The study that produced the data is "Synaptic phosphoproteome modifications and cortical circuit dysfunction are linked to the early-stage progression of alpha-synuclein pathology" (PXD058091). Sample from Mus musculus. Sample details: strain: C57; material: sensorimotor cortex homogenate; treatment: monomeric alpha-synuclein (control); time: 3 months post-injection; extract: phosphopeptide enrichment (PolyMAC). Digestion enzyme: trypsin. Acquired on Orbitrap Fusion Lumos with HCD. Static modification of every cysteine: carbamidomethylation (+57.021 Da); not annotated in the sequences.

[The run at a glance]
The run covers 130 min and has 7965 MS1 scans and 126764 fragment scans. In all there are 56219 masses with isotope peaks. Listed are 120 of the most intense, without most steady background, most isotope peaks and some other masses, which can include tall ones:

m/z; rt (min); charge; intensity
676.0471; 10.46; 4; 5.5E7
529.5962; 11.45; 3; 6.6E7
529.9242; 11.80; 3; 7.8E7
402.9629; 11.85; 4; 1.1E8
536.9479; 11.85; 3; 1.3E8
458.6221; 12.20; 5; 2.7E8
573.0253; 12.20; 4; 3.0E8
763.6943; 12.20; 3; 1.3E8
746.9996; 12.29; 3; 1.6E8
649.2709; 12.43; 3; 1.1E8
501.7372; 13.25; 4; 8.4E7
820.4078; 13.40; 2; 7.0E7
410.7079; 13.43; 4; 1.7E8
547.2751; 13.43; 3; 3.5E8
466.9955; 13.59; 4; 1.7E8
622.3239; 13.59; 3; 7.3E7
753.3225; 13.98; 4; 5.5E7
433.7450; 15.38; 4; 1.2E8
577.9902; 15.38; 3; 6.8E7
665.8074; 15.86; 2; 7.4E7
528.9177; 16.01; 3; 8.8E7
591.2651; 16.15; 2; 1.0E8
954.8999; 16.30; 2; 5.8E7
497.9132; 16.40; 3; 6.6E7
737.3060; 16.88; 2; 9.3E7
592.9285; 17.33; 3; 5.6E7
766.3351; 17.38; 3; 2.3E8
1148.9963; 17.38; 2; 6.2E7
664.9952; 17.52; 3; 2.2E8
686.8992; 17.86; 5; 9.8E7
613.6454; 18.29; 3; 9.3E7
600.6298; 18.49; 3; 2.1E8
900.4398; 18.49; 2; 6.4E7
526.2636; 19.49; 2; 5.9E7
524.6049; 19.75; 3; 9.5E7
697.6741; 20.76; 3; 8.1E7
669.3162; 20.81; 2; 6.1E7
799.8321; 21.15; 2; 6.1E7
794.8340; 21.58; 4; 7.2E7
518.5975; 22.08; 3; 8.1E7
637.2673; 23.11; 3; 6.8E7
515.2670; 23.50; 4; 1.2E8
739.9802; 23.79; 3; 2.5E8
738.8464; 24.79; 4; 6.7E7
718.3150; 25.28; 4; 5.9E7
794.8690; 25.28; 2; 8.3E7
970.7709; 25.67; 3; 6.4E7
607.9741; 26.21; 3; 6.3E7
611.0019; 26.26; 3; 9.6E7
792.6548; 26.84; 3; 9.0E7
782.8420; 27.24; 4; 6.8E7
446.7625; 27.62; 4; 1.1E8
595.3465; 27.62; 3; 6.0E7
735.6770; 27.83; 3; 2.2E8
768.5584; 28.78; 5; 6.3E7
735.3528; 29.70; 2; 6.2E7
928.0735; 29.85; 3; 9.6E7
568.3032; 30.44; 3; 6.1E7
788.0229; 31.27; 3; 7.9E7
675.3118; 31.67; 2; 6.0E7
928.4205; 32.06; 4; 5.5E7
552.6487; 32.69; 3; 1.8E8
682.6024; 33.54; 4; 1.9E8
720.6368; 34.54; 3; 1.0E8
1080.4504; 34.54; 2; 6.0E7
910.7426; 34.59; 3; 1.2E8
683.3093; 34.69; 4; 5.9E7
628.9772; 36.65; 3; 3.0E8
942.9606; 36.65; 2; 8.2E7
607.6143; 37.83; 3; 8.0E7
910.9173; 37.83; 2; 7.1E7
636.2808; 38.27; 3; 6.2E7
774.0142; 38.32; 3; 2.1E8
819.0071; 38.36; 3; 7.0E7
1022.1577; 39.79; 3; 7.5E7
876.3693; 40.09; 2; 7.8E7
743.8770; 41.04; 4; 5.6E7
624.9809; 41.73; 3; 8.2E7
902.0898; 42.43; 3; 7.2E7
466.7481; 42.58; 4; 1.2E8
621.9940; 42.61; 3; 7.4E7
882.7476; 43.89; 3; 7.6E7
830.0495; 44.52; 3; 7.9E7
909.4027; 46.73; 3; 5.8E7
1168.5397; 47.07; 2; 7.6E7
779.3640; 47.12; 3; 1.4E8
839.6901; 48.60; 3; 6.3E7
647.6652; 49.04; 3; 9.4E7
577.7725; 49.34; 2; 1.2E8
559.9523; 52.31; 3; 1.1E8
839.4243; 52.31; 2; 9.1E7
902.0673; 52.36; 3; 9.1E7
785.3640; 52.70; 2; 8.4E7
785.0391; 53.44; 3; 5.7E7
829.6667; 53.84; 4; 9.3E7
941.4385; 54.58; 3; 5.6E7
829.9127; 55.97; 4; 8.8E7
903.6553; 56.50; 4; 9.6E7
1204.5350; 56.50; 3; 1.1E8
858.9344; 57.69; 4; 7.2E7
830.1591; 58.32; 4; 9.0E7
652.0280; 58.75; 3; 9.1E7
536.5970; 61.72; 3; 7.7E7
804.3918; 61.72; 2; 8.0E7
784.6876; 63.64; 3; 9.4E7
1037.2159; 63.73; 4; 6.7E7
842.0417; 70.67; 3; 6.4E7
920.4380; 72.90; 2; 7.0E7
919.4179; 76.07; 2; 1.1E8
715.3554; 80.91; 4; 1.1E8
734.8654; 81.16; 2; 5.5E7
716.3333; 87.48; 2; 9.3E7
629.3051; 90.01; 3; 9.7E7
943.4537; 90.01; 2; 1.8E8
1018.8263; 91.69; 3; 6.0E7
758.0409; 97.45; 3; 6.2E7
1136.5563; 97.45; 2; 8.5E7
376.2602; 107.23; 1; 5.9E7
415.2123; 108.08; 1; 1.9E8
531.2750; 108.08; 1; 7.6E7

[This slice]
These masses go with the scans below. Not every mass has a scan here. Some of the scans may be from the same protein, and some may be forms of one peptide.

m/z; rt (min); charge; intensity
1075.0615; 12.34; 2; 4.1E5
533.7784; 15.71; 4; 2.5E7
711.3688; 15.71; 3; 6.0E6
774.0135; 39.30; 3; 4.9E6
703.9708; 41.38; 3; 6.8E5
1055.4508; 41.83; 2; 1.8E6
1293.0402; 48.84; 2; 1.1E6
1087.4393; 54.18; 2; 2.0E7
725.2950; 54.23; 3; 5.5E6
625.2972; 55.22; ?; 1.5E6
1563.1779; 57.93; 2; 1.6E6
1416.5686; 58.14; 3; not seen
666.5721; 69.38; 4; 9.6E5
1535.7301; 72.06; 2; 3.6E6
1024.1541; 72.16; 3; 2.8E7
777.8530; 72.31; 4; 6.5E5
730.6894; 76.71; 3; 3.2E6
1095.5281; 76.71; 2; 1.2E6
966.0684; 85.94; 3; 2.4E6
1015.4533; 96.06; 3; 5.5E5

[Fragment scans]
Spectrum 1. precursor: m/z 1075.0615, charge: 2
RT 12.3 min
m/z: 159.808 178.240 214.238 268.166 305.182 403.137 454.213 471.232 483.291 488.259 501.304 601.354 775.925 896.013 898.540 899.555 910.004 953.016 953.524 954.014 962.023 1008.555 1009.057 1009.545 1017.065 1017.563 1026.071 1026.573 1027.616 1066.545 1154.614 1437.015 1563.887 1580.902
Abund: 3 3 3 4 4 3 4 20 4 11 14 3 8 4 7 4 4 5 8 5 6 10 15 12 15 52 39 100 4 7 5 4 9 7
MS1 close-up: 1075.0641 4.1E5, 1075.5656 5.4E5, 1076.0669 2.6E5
Rank 1: QRADSRES(+79.97)LKPATKPVASK
ID confidence: 45%
Competing matches: QRADS(+79.97)RESLKPATKPVASK, 40%
From: Microtubule-associated protein 1B (Map1b, P14873)
Identified fragments (top candidate): prec-H3PO4 2+ 1026.07, b4 471.23, y5 501.30, b18-H3PO4 2+ 13C 953.52, b14-H3PO4 2+ 775.93, y15-H3PO4 1580.90, y9 898.54, prec-NH3 2+ 1066.55, y18-H3PO4 2+ 962.02, b18-H3PO4 2+ 953.02, PVA internal 268.17, y5-H2O 483.29, y3 305.18, b4-NH3 454.21

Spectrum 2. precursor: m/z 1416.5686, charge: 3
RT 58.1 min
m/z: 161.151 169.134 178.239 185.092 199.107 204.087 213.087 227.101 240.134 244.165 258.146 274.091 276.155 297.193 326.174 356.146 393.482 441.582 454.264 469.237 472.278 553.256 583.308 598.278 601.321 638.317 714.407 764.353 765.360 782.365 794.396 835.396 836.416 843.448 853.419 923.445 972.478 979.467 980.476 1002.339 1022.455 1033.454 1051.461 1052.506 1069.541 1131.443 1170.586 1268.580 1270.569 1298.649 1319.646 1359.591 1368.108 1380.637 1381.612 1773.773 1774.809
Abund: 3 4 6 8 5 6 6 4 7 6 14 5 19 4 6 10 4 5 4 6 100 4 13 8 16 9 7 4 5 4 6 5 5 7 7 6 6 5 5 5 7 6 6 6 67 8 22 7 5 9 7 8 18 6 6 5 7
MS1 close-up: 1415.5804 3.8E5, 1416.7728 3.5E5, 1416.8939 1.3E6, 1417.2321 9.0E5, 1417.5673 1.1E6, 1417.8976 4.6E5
Rank 1: ETEVS(+79.97)KGS(+79.97)AES(+79.97)PDEGITTTEGEGECEQTPEELEPVEK
ID confidence: 10%
Competing matches: ET(+79.97)EVS(+79.97)KGSAES(+79.97)PDEGITTTEGEGECEQTPEELEPVEK, 10%; ET(+79.97)EVSKGS(+79.97)AES(+79.97)PDEGITTTEGEGECEQTPEELEPVEK, 10%; ETEVS(+79.97)KGSAES(+79.97)PDEGIT(+79.97)TTEGEGECEQTPEELEPVEK, 5%; other, 65%
From: Microtubule-associated protein 1B (Map1b, P14873), if the peptide is right
Identified fragments (top candidate): y4 472.28, y9 1069.54, y10 1170.59, y2 276.16, y5 601.32, y2-H2O 258.15, y5-H2O 583.31, PEE internal 356.15, y11 1298.65, y6 714.41, y7 843.45, y9-NH3 1052.51, b2-H2O 213.09, y8 972.48, EPV internal 326.17, y15 1773.77, TP internal 199.11, y4-H2O 454.26, PE internal 227.10

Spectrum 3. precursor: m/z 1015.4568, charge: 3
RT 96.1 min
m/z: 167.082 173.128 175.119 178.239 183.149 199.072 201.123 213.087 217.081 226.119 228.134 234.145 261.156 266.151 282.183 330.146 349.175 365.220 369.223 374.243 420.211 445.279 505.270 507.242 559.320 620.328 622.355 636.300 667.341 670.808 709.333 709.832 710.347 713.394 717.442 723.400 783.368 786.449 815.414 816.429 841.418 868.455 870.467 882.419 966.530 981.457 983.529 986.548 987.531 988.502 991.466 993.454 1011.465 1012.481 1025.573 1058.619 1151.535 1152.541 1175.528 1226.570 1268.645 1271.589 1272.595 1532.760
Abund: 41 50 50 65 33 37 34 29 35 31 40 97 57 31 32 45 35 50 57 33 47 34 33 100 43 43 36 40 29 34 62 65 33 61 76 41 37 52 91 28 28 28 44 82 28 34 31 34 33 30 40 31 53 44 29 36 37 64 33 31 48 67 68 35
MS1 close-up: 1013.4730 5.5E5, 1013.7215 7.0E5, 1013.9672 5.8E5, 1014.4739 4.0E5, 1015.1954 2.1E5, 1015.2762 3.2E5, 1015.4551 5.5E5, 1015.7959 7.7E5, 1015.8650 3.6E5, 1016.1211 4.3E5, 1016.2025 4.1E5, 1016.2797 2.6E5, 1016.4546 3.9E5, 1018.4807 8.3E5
Rank 1: VLS(+79.97)PLRS(+79.97)PPLLGSES(+79.97)PYEDFLSADSK
ID confidence: 90%
Competing matches: VLS(+79.97)PLRS(+79.97)PPLLGS(+79.97)ESPYEDFLSADSK, 5%
From: Microtubule-associated protein 1B (Map1b, P14873)
Identified fragments (top candidate): y5 507.24, y2 234.15, b7-H3PO4 815.41, y8 882.42, y11 13C 1272.60, y11 1271.59, y9 1011.47, y4 420.21, y6 620.33, y11 2+ 636.30, y3 349.18, y12-H3PO4 2+ 670.81, b9-H3PO4 2+ 505.27, b3-H3PO4 282.18, y9-H2O 993.45, b11 2+ 667.34

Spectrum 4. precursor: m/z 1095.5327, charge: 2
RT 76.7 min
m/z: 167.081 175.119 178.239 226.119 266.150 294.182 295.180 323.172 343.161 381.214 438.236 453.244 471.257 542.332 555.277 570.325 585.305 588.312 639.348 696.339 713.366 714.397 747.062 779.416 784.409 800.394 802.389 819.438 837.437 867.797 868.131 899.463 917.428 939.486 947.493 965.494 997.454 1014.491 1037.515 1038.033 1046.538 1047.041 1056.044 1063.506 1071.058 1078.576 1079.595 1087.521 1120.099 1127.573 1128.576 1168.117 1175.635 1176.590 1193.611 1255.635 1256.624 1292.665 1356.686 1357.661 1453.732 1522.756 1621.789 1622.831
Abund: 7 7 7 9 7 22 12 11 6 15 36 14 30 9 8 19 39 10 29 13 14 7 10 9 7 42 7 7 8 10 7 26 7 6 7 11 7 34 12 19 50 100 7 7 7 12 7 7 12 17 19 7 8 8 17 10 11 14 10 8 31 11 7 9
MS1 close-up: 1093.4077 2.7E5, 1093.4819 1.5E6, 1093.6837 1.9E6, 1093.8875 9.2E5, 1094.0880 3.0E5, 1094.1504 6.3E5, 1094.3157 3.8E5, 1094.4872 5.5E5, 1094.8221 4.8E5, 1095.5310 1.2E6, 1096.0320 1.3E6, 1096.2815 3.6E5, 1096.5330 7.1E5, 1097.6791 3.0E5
Rank 1: KLGGDVS(+79.97)PTQIDVSQFGSFK
ID confidence: 99%
From: Microtubule-associated protein 1B (Map1b, P14873)
Identified fragments: prec-H3PO4 2+ 13C 1047.04, prec-H3PO4 2+ 1046.54, y7 800.39, y5 585.31, y4 438.24, y9 1014.49, y13 1453.73, b5 471.26, b7-H3PO4 639.35, y8 899.46, y2 294.18, y10 13C 1128.58, b6 570.33, y10 1127.57, b12-H3PO4 1193.61, y3 381.21, b5-H2O 453.24, y6 713.37, y6-NH3 696.34, y14-H3PO4 1522.76, y11 1255.64, y12 1356.69, a6 542.33, PTQID internal 555.28, LGGD internal 343.16

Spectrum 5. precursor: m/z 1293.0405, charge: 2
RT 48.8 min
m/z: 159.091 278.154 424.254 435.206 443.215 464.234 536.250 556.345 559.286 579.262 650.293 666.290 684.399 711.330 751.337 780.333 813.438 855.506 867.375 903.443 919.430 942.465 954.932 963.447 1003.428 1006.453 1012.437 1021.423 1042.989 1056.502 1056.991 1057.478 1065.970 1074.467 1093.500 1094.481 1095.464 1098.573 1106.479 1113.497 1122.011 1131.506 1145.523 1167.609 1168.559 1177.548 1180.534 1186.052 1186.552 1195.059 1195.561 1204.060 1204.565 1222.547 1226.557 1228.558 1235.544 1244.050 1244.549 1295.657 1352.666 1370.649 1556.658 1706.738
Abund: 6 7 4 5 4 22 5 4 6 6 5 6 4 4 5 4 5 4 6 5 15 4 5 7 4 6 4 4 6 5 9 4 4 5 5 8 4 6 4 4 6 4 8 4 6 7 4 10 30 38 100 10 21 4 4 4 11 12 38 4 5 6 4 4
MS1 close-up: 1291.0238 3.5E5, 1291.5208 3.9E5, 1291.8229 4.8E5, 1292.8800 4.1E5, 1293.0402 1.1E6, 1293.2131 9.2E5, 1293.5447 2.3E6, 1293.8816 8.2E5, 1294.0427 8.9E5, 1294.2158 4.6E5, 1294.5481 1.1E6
Rank 1: KIAELEEERS(+79.97)QGS(+79.97)TSNSDWMK
ID confidence: 55%
Competing matches: KIAELEEERS(+79.97)QGST(+79.97)SNSDWMK, 25%; KIAELEEERS(+79.97)QGSTS(+79.97)NSDWMK, 10%
From: Microtubule-associated protein 1B (Map1b, P14873)
Identified fragments (top candidate): y3 464.23, prec-H3PO4 2+ 1244.05, y2 278.15, y5 666.29, b9 1098.57, y7 867.38, y4 579.26, immonium W 159.09, b17-H3PO4 2+ 954.93, b7 813.44, b12-H3PO4 1352.67, y6 780.33, b10-H3PO4 1167.61, b8 942.47, b11-H3PO4 1295.66, b18-H3PO4 2+ 1012.44, b6 684.40, b4-H2O 424.25

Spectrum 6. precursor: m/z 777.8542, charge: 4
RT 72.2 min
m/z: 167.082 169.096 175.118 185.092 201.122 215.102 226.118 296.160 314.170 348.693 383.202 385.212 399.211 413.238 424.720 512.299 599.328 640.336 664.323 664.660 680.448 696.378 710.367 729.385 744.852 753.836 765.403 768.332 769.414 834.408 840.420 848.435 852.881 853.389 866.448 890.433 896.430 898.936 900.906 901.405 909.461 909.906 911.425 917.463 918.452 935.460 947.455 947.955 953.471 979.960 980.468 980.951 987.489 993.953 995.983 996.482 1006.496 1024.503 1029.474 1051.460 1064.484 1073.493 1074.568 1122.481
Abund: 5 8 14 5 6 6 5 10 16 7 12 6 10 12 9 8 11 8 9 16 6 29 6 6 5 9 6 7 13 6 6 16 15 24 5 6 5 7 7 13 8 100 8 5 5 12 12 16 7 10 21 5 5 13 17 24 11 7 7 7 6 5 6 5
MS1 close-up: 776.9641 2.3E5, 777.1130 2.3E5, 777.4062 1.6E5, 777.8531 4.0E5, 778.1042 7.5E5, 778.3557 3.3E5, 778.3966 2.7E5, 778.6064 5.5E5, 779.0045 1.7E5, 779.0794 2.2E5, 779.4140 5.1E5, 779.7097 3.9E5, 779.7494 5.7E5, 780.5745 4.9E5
Rank 1: ATVVVEATEPEPSGS(+79.97)IGNPAASTS(+79.97)PSLSHR
ID confidence: 30%
Competing matches: ATVVVEATEPEPS(+79.97)GSIGNPAASTS(+79.97)PSLSHR, 25%; AT(+79.97)VVVEATEPEPSGSIGNPAASTS(+79.97)PSLSHR, 20%; ATVVVEAT(+79.97)EPEPSGSIGNPAASTS(+79.97)PSLSHR, 15%
From: Microtubule-associated protein 1B (Map1b, P14873)
Identified fragments (top candidate): y6 696.38, y1 175.12, y7-H3PO4 2+ 383.20, b6 599.33, y3 399.21, y4 512.30, y10-H3PO4 1024.50, y9-H3PO4 953.47, y6 2+ 348.69, y9 1051.46, y7-H3PO4 765.40, y10 1122.48, y8-H3PO4 866.45

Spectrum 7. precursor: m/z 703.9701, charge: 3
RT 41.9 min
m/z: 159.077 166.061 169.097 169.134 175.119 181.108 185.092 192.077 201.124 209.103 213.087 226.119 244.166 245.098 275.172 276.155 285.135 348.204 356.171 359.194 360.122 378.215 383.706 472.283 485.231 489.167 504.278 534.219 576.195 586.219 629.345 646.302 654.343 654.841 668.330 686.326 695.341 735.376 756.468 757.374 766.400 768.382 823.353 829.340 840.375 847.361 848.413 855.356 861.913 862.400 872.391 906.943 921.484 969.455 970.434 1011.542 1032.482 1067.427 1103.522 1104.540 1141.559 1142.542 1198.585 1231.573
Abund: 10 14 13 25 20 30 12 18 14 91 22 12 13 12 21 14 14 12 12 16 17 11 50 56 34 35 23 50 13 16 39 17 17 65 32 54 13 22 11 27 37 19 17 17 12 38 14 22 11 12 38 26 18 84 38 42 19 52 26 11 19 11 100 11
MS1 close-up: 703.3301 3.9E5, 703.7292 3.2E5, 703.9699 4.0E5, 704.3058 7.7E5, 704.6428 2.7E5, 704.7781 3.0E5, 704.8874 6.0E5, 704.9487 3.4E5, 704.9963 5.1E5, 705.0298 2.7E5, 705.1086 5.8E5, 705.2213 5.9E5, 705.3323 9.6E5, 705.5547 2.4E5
Rank 1: ASLSPM(+15.99)DEPVPDSES(+79.97)PVEK
ID confidence: 80%
Competing matches: ASLSPM(+15.99)DEPVPDS(+79.97)ESPVEK, 5%
From: Microtubule-associated protein 1B (Map1b, P14873)
Identified fragments (top candidate): y9-H3PO4 969.46, y4 472.28, y9 1067.43, y9 2+ 534.22, y8-H3PO4 872.39, b8 847.36, PM(+15.99)DE internal 489.17, y9-H3PO4 2+ 485.23, y7-H3PO4 757.37, y7 855.36, PM(+15.99)D internal 360.12, b8-H2O 829.34, PM(+15.99)DEP internal 586.22, b4 359.19, y2 276.16, a3 244.17, b2 159.08

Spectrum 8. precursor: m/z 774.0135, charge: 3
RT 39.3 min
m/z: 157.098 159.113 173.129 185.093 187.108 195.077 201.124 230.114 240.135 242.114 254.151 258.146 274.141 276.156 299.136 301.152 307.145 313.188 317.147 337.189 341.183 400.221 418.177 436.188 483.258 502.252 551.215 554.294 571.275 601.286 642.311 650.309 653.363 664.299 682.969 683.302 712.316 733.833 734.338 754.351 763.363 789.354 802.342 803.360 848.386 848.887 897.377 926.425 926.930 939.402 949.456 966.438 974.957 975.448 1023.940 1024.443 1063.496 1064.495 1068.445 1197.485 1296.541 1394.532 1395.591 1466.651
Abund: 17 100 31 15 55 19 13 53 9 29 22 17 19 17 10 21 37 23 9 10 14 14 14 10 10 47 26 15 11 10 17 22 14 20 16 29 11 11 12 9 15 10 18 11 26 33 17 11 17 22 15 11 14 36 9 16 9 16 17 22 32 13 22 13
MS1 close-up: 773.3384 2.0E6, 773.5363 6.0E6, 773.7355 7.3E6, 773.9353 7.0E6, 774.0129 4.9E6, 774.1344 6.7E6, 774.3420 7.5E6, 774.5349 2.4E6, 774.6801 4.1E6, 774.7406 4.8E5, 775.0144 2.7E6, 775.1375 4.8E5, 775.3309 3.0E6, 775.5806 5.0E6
Rank 1: SVSPGVTQAVVEEHCAS(+79.97)PEEK
ID confidence: 99%
From: Microtubule-associated protein 1B (Map1b, P14873)
Identified fragments: a2 159.11, b2 187.11, y4 502.25, y15-H3PO4 2+ 13C 848.89, y18 3+ 13C 683.30, SPG internal 242.11, y15-H3PO4 2+ 848.39, y10-H3PO4 1197.49, y8-H3PO4 939.40, PGV internal 254.15, TQA internal 301.15, b3 274.14, y7-H3PO4 802.34, y6-H3PO4 642.31, y17-H3PO4 2+ 13C 926.93, y9-H3PO4 1068.45, y15 2+ 897.38, y2-H2O 258.15, y2 276.16, y18 2+ 13C 1024.44, y18 3+ 682.97, PGVTQA internal 554.29, y18-H3PO4 2+ 974.96, VSPG internal 341.18, VTQA internal 400.22, y13-H3PO4 1466.65, y11 1394.53, y13-H3PO4 2+ 13C 734.34, y13-H3PO4 2+ 733.83, y5-H3PO4 571.28, y17-H3PO4 2+ 926.43, PGVTQ internal 483.26, y18 2+ 1023.94

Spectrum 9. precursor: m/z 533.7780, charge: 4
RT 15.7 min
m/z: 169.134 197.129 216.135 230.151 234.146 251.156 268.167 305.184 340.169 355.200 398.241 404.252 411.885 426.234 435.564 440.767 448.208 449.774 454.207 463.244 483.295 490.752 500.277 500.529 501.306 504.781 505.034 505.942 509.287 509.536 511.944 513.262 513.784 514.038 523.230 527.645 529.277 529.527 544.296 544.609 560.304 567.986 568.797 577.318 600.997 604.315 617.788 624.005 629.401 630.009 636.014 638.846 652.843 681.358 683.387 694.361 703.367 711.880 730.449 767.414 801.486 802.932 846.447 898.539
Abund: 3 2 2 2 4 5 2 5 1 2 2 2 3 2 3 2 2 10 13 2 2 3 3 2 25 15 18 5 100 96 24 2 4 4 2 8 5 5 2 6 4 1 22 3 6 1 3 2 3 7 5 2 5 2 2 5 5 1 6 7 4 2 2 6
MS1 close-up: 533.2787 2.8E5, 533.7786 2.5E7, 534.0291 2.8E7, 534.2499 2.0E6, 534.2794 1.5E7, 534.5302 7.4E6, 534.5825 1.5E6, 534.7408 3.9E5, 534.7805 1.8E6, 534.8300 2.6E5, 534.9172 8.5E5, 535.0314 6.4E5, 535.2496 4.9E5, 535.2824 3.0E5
Rank 1: (-17.03)-QRADS(+79.97)RESLKPATKPVASK
ID confidence: 90%
Competing matches: (-17.03)-QRADSRES(+79.97)LKPATKPVASK, 5%
From: Microtubule-associated protein 1B (Map1b, P14873)
Identified fragments (top candidate): prec-H3PO4 4+ 509.29, prec-H3PO4 4+ 13C 509.54, y5 501.31, b10-H3PO4 2+ 568.80, b4 454.21, y9 2+ 449.77, b14-H3PO4 2+ 767.41, y7 730.45, b14 3+ 544.61, y9 898.54, b13-H3PO4 2+ 703.37, y5 2+ 251.16, b12-H3PO4 2+ 652.84, prec-NH3 4+ 529.53, y3 305.18, prec-H2O 4+ 529.28, y2 234.15, y8 801.49, y15 3+ 560.30, PV-CO internal 169.13, y6 629.40, b10 2+ 617.79, PV internal 197.13, PVA internal 268.17, y9-H2O 2+ 440.77, y5-H2O 483.30, TK internal 230.15, PVAS internal 355.20, y4 404.25, KPAT internal 398.24, b8-H3PO4 2+ 448.21, y2-H2O 216.14, b5-H3PO4 523.23, b6-H3PO4 2+ 340.17

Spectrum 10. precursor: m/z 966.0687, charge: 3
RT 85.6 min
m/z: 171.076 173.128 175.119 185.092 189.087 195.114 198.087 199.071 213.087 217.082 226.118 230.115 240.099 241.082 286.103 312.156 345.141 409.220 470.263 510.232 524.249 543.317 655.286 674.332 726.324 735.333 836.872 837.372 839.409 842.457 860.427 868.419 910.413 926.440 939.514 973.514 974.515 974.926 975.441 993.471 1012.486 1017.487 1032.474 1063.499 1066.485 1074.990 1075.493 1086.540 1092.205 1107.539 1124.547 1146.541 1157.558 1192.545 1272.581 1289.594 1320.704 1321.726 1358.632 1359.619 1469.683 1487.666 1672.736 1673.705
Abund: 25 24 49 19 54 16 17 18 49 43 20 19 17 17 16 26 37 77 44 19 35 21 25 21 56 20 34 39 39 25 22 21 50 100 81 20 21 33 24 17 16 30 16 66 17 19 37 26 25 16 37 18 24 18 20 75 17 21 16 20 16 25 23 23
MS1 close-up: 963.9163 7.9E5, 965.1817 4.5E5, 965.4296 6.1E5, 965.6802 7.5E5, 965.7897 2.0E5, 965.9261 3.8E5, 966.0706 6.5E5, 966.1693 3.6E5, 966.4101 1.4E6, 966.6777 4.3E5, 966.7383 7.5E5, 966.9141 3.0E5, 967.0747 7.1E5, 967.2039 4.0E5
Rank 1: SEQSSMSIEFGQES(+79.97)PEHSLAMDFSR
ID confidence: 99%
From: Microtubule-associated protein 1B (Map1b, P14873)
Identified fragments: y8 926.44, y3 409.22, y11 1289.59, y9 1063.50, y6 726.32, a2 189.09, y16-H3PO4 2+ 910.41, y1 175.12, b2 217.08, y7 839.41, y15-H3PO4 2+ 13C 837.37, b3 345.14, y19-H3PO4 2+ 13C 1075.49, y4 524.25, y15-H3PO4 2+ 836.87, y17-H3PO4 2+ 974.93, y5 655.29, y13-H3PO4 1487.67, y15-H3PO4 1672.74, y19-H3PO4 2+ 1074.99, b2-H2O 199.07, y10 1192.55

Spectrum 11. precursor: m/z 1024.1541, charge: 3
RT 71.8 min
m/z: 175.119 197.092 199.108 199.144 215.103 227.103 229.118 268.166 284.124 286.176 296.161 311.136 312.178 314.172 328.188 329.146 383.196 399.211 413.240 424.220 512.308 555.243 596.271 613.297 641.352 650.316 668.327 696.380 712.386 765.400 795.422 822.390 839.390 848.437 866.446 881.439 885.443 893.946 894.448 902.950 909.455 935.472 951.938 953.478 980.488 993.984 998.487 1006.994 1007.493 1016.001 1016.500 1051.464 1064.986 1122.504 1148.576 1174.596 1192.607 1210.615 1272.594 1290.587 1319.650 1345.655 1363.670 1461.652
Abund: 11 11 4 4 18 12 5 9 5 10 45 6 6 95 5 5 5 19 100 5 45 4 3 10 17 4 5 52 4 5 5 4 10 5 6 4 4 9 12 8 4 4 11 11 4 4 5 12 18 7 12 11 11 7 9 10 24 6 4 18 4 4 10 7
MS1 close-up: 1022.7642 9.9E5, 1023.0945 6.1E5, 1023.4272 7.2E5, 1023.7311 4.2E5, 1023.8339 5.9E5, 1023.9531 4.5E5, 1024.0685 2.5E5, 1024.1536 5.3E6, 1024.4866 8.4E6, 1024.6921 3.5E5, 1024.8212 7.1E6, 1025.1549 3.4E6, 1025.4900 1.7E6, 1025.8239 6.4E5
Rank 1: (+42.01)-ATVVVEATEPEPSGSIGNPAASTS(+79.97)PSLSHR
ID confidence: 98%
From: Microtubule-associated protein 1B (Map1b, P14873)
Identified fragments: b4 413.24, b3 314.17, y6 696.38, b5 512.31, b3-H2O 296.16, y12-H3PO4 1192.61, y3 399.21, y12 1290.59, b2 215.10, b6 641.35, y21-H3PO4 2+ 13C 1016.50, EP internal 227.10, y21 2+ 1064.99, y9-H3PO4 953.48, y1 175.12, y19 2+ 951.94, b2-H2O 197.09, y9 1051.46, y14-H3PO4 1363.67, a3 286.18, y19-H3PO4 2+ 902.95, y10 1122.50, y21-H3PO4 2+ 1016.00, y14 1461.65, y8-H3PO4 866.45, y2 312.18, y7-H3PO4 765.40, VVE internal 328.19, PSGS internal 329.15, VE internal 229.12, b8-H2O 795.42, b7 712.39, EP-CO internal 199.11, PEPSGS internal 555.24, VV internal 199.14

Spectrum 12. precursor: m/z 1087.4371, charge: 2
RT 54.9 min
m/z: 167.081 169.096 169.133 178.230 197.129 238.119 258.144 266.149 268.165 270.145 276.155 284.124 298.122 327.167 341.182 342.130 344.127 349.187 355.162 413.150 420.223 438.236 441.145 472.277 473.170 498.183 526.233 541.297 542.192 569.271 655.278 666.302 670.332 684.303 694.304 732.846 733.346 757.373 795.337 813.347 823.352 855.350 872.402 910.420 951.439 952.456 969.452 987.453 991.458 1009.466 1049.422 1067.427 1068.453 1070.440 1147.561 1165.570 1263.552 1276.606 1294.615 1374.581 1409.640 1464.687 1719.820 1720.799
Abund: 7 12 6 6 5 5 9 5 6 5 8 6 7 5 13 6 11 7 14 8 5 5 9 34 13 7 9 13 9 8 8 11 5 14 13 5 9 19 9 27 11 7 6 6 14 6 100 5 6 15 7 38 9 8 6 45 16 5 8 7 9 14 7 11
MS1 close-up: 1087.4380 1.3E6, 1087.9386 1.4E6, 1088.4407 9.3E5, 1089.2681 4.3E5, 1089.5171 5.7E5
Rank 1: ASLS(+79.97)PMDEPVPDSES(+79.97)PVEK
ID confidence: 90%
Competing matches: AS(+79.97)LSPMDEPVPDSES(+79.97)PVEK, 5%
From: Microtubule-associated protein 1B (Map1b, P14873)
Identified fragments (top candidate): y9-H3PO4 969.45, y11-H3PO4 1165.57, y9 1067.43, y4 472.28, b8-H3PO4 813.35, y7-H3PO4 757.37, y11 1263.55, b10-H3PO4 1009.47, b7-H3PO4 684.30, b4-H3PO4 341.18, PMDE internal 473.17, y5-H3PO4 541.30, PMD internal 344.13, y13-H3PO4 1409.64, y2-H2O 258.14, y2 276.16, b6-H3PO4 569.27, y12-H3PO4 1294.62, y7 855.35, y12-H2O 1374.58, y9-H2O 1049.42, PV-CO internal 169.13, y8-H3PO4 872.40, DEP internal 342.13, PV internal 197.13, b5-H3PO4 438.24

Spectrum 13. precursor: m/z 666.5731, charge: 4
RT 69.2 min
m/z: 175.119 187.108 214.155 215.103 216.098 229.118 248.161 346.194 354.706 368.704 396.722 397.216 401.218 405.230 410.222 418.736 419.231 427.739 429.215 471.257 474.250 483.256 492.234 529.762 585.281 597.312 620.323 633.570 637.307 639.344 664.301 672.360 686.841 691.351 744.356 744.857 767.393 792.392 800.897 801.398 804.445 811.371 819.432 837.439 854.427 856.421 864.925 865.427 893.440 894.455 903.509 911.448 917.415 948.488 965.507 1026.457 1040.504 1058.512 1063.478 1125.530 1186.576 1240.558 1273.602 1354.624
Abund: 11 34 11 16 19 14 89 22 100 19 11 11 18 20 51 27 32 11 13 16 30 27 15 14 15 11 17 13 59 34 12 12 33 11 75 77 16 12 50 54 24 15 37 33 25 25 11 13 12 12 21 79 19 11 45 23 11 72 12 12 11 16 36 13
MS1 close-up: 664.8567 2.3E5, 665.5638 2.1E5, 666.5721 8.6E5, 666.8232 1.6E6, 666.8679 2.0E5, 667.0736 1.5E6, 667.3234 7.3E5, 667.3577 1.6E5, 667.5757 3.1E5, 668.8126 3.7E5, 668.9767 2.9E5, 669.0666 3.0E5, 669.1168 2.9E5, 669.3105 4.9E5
Compared with scan 4, the neutral mass is about 473.21 Da heavier. The peaks in common include that scan's b5. Shifted by that mass: that scan's y2 to 767.39 (y6 here), y3 to 854.43 (y7 here), y4 to 911.45 (y8 here), y5 to 1058.51 (y9 here), y6 to 1186.58 (y10 here).
Rank 1: KLGGDVS(+79.97)PTQIDVSQFGSFKEDTK
ID confidence: 99%
From: Microtubule-associated protein 1B (Map1b, P14873)
Identified fragments: y2 248.16, y8 911.45, y13 2+ 13C 744.86, y13 2+ 744.36, y9 1058.51, y11 2+ 637.31, y14 2+ 13C 801.40, y14 2+ 800.90, b10-H3PO4 965.51, y11 1273.60, VS internal 187.11, b7-H3PO4 639.34, b9-H3PO4 837.44, y12 2+ 686.84, b9-H3PO4 2+ 419.23, b10-H3PO4 2+ 483.26, y7 854.43, b9-H2O 917.42, b8-H3PO4 2+ 368.70, SQ internal 216.10, y5 620.32, DV internal 215.10, y6 767.39, b5 471.26, y4 492.23, y10-NH3 2+ 585.28, ID internal 229.12, y9 2+ 529.76, y15 2+ 13C 865.43, y8-H2O 893.44, b10 1063.48, y14-NH3 2+ 792.39, y15 2+ 864.93, y10 1186.58, y9-H2O 1040.50, b12-H3PO4 2+ 597.31

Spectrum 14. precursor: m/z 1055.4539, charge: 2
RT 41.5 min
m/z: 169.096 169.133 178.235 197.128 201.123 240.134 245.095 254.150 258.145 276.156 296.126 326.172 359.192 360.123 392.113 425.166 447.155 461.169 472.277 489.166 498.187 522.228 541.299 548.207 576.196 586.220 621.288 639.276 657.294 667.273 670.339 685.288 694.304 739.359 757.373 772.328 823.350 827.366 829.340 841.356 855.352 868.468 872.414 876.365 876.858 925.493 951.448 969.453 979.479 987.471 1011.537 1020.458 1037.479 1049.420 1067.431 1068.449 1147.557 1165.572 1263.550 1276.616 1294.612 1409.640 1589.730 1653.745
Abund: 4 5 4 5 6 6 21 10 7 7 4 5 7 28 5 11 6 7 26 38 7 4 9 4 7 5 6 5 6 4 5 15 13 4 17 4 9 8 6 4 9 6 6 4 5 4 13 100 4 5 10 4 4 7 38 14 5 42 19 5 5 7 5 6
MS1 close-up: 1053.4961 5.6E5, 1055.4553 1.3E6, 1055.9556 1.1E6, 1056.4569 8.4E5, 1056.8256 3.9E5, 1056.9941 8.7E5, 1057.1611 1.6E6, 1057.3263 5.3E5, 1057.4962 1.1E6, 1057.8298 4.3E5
Relative to scan 12, the neutral mass is about 63.97 Da lighter. The peaks in common include scan 12's y2, y4, y7, y9 and y11.
Rank 1: ASLSPM(+15.99)DEPVPDSES(+79.97)PVEK
ID confidence: 99%
From: Microtubule-associated protein 1B (Map1b, P14873)
Identified fragments: y9-H3PO4 969.45, y11-H3PO4 1165.57, y9 1067.43, PM(+15.99)DE internal 489.17, PM(+15.99)D internal 360.12, y4 472.28, PM(+15.99) internal 245.10, y11 1263.55, y7-H3PO4 757.37, PM(+15.99)DEPV internal 685.29, b3-H2O 254.15, y7 855.35, y5-H3PO4 541.30, y15-H3PO4 2+ 827.37, y13-H3PO4 1409.64, y2-H2O 258.15, y2 276.16, b4 359.19, y9-H2O 1049.42, SPM(+15.99)D internal 447.16, b8-H2O 829.34, y15-H3PO4 1653.75, SL internal 201.12, y6-H3PO4 670.34, PV internal 197.13, M(+15.99)DE internal 392.11, PM(+15.99)DEP internal 586.22, y12-H3PO4 1294.61, PV-CO internal 169.13, EPV internal 326.17, y5 639.28, y15 2+ 876.37, b10-CH4SO 979.48

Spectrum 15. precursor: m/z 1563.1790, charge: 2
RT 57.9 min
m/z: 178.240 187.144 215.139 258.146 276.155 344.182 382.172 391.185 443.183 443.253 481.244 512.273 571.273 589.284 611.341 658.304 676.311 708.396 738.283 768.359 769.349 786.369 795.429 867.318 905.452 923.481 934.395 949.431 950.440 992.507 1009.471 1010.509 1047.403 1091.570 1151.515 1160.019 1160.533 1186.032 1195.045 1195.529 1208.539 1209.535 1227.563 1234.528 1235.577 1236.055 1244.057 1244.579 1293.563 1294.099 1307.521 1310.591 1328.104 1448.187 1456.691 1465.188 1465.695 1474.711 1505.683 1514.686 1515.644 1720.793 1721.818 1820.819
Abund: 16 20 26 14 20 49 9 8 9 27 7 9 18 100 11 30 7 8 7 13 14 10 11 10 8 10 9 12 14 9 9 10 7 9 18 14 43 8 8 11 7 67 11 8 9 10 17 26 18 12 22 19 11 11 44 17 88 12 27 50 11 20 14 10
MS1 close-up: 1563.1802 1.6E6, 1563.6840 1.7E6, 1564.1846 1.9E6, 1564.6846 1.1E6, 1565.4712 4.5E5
Rank 1: TLEVVS(+79.97)PSQSVTGSAGHTPYYQS(+79.97)PTDEK
ID confidence: 35%
Competing matches: TLEVVSPSQS(+79.97)VTGSAGHTPYYQS(+79.97)PTDEK, 30%; TLEVVSPS(+79.97)QSVTGSAGHTPYYQS(+79.97)PTDEK, 20%; TLEVVSPSQSVTGS(+79.97)AGHTPYYQS(+79.97)PTDEK, 5%
From: Microtubule-associated protein 1B (Map1b, P14873)
Identified fragments (top candidate): y5 589.28, y10-H3PO4 1209.54, b3 344.18, y6-H3PO4 658.30, b4 443.25, b15-H2O 1505.68, b2 215.14, y10 1307.52, a2 187.14, y2 276.16, y11-H3PO4 1310.59, y5-H2O 571.27, y2-H2O 258.15, y8-H3PO4 949.43, b6-H3PO4 611.34, b8-H3PO4 795.43, y7-NH3 867.32, b9-H3PO4 923.48, y7-H3PO4 786.37, b10-H3PO4 1010.51, y17-H3PO4 1820.82, b7-H3PO4 708.40, y3 391.19, y8 1047.40

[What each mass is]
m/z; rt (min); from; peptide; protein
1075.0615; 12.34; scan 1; QRADSRES(+79.97)LKPATKPVASK (site uncertain); Map1b
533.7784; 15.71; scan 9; (-17.03)-QRADS(+79.97)RESLKPATKPVASK (site uncertain); Map1b
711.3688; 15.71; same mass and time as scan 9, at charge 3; (-17.03)-QRADS(+79.97)RESLKPATKPVASK (site uncertain); Map1b
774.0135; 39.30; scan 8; SVSPGVTQAVVEEHCAS(+79.97)PEEK; Map1b
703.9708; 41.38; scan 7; ASLSPM(+15.99)DEPVPDSES(+79.97)PVEK (site uncertain); Map1b
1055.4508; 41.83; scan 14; ASLSPM(+15.99)DEPVPDSES(+79.97)PVEK; Map1b
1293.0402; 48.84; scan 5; KIAELEEERS(+79.97)QGS(+79.97)TSNSDWMK (site uncertain); Map1b
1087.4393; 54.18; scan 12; ASLS(+79.97)PMDEPVPDSES(+79.97)PVEK (site uncertain); Map1b
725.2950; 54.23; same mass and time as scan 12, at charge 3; ASLS(+79.97)PMDEPVPDSES(+79.97)PVEK (site uncertain); Map1b
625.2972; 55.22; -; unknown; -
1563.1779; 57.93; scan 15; TLEVVS(+79.97)PSQSVTGSAGHTPYYQS(+79.97)PTDEK (site uncertain); Map1b
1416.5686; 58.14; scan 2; ETEVS(+79.97)KGS(+79.97)AES(+79.97)PDEGITTTEGEGECEQTPEELEPVEK (only a guess); Map1b, if the peptide is right
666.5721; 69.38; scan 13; KLGGDVS(+79.97)PTQIDVSQFGSFKEDTK; Map1b
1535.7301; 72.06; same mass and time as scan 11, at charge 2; (+42.01)-ATVVVEATEPEPSGSIGNPAASTS(+79.97)PSLSHR; Map1b
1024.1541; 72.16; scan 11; (+42.01)-ATVVVEATEPEPSGSIGNPAASTS(+79.97)PSLSHR; Map1b
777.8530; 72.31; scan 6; ATVVVEATEPEPSGS(+79.97)IGNPAASTS(+79.97)PSLSHR (site uncertain); Map1b
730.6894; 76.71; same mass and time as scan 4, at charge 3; KLGGDVS(+79.97)PTQIDVSQFGSFK; Map1b
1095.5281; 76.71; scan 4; KLGGDVS(+79.97)PTQIDVSQFGSFK; Map1b
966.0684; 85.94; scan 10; SEQSSMSIEFGQES(+79.97)PEHSLAMDFSR; Map1b
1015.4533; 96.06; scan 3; VLS(+79.97)PLRS(+79.97)PPLLGSES(+79.97)PYEDFLSADSK (site uncertain); Map1b

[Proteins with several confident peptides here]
- Scans 1, 3, 4, 5, 6, 7, 8, 9, 10, 11, 12, 13, 14 and 15: 10 peptides of Microtubule-associated protein 1B (Map1b, P14873). These scans cover residues 2-31, 327-347, 537-555, 1291-1339, 1370-1414, 1491-1514 and 1636-1660 of its 2464 residues. Scan 2 may belong here too.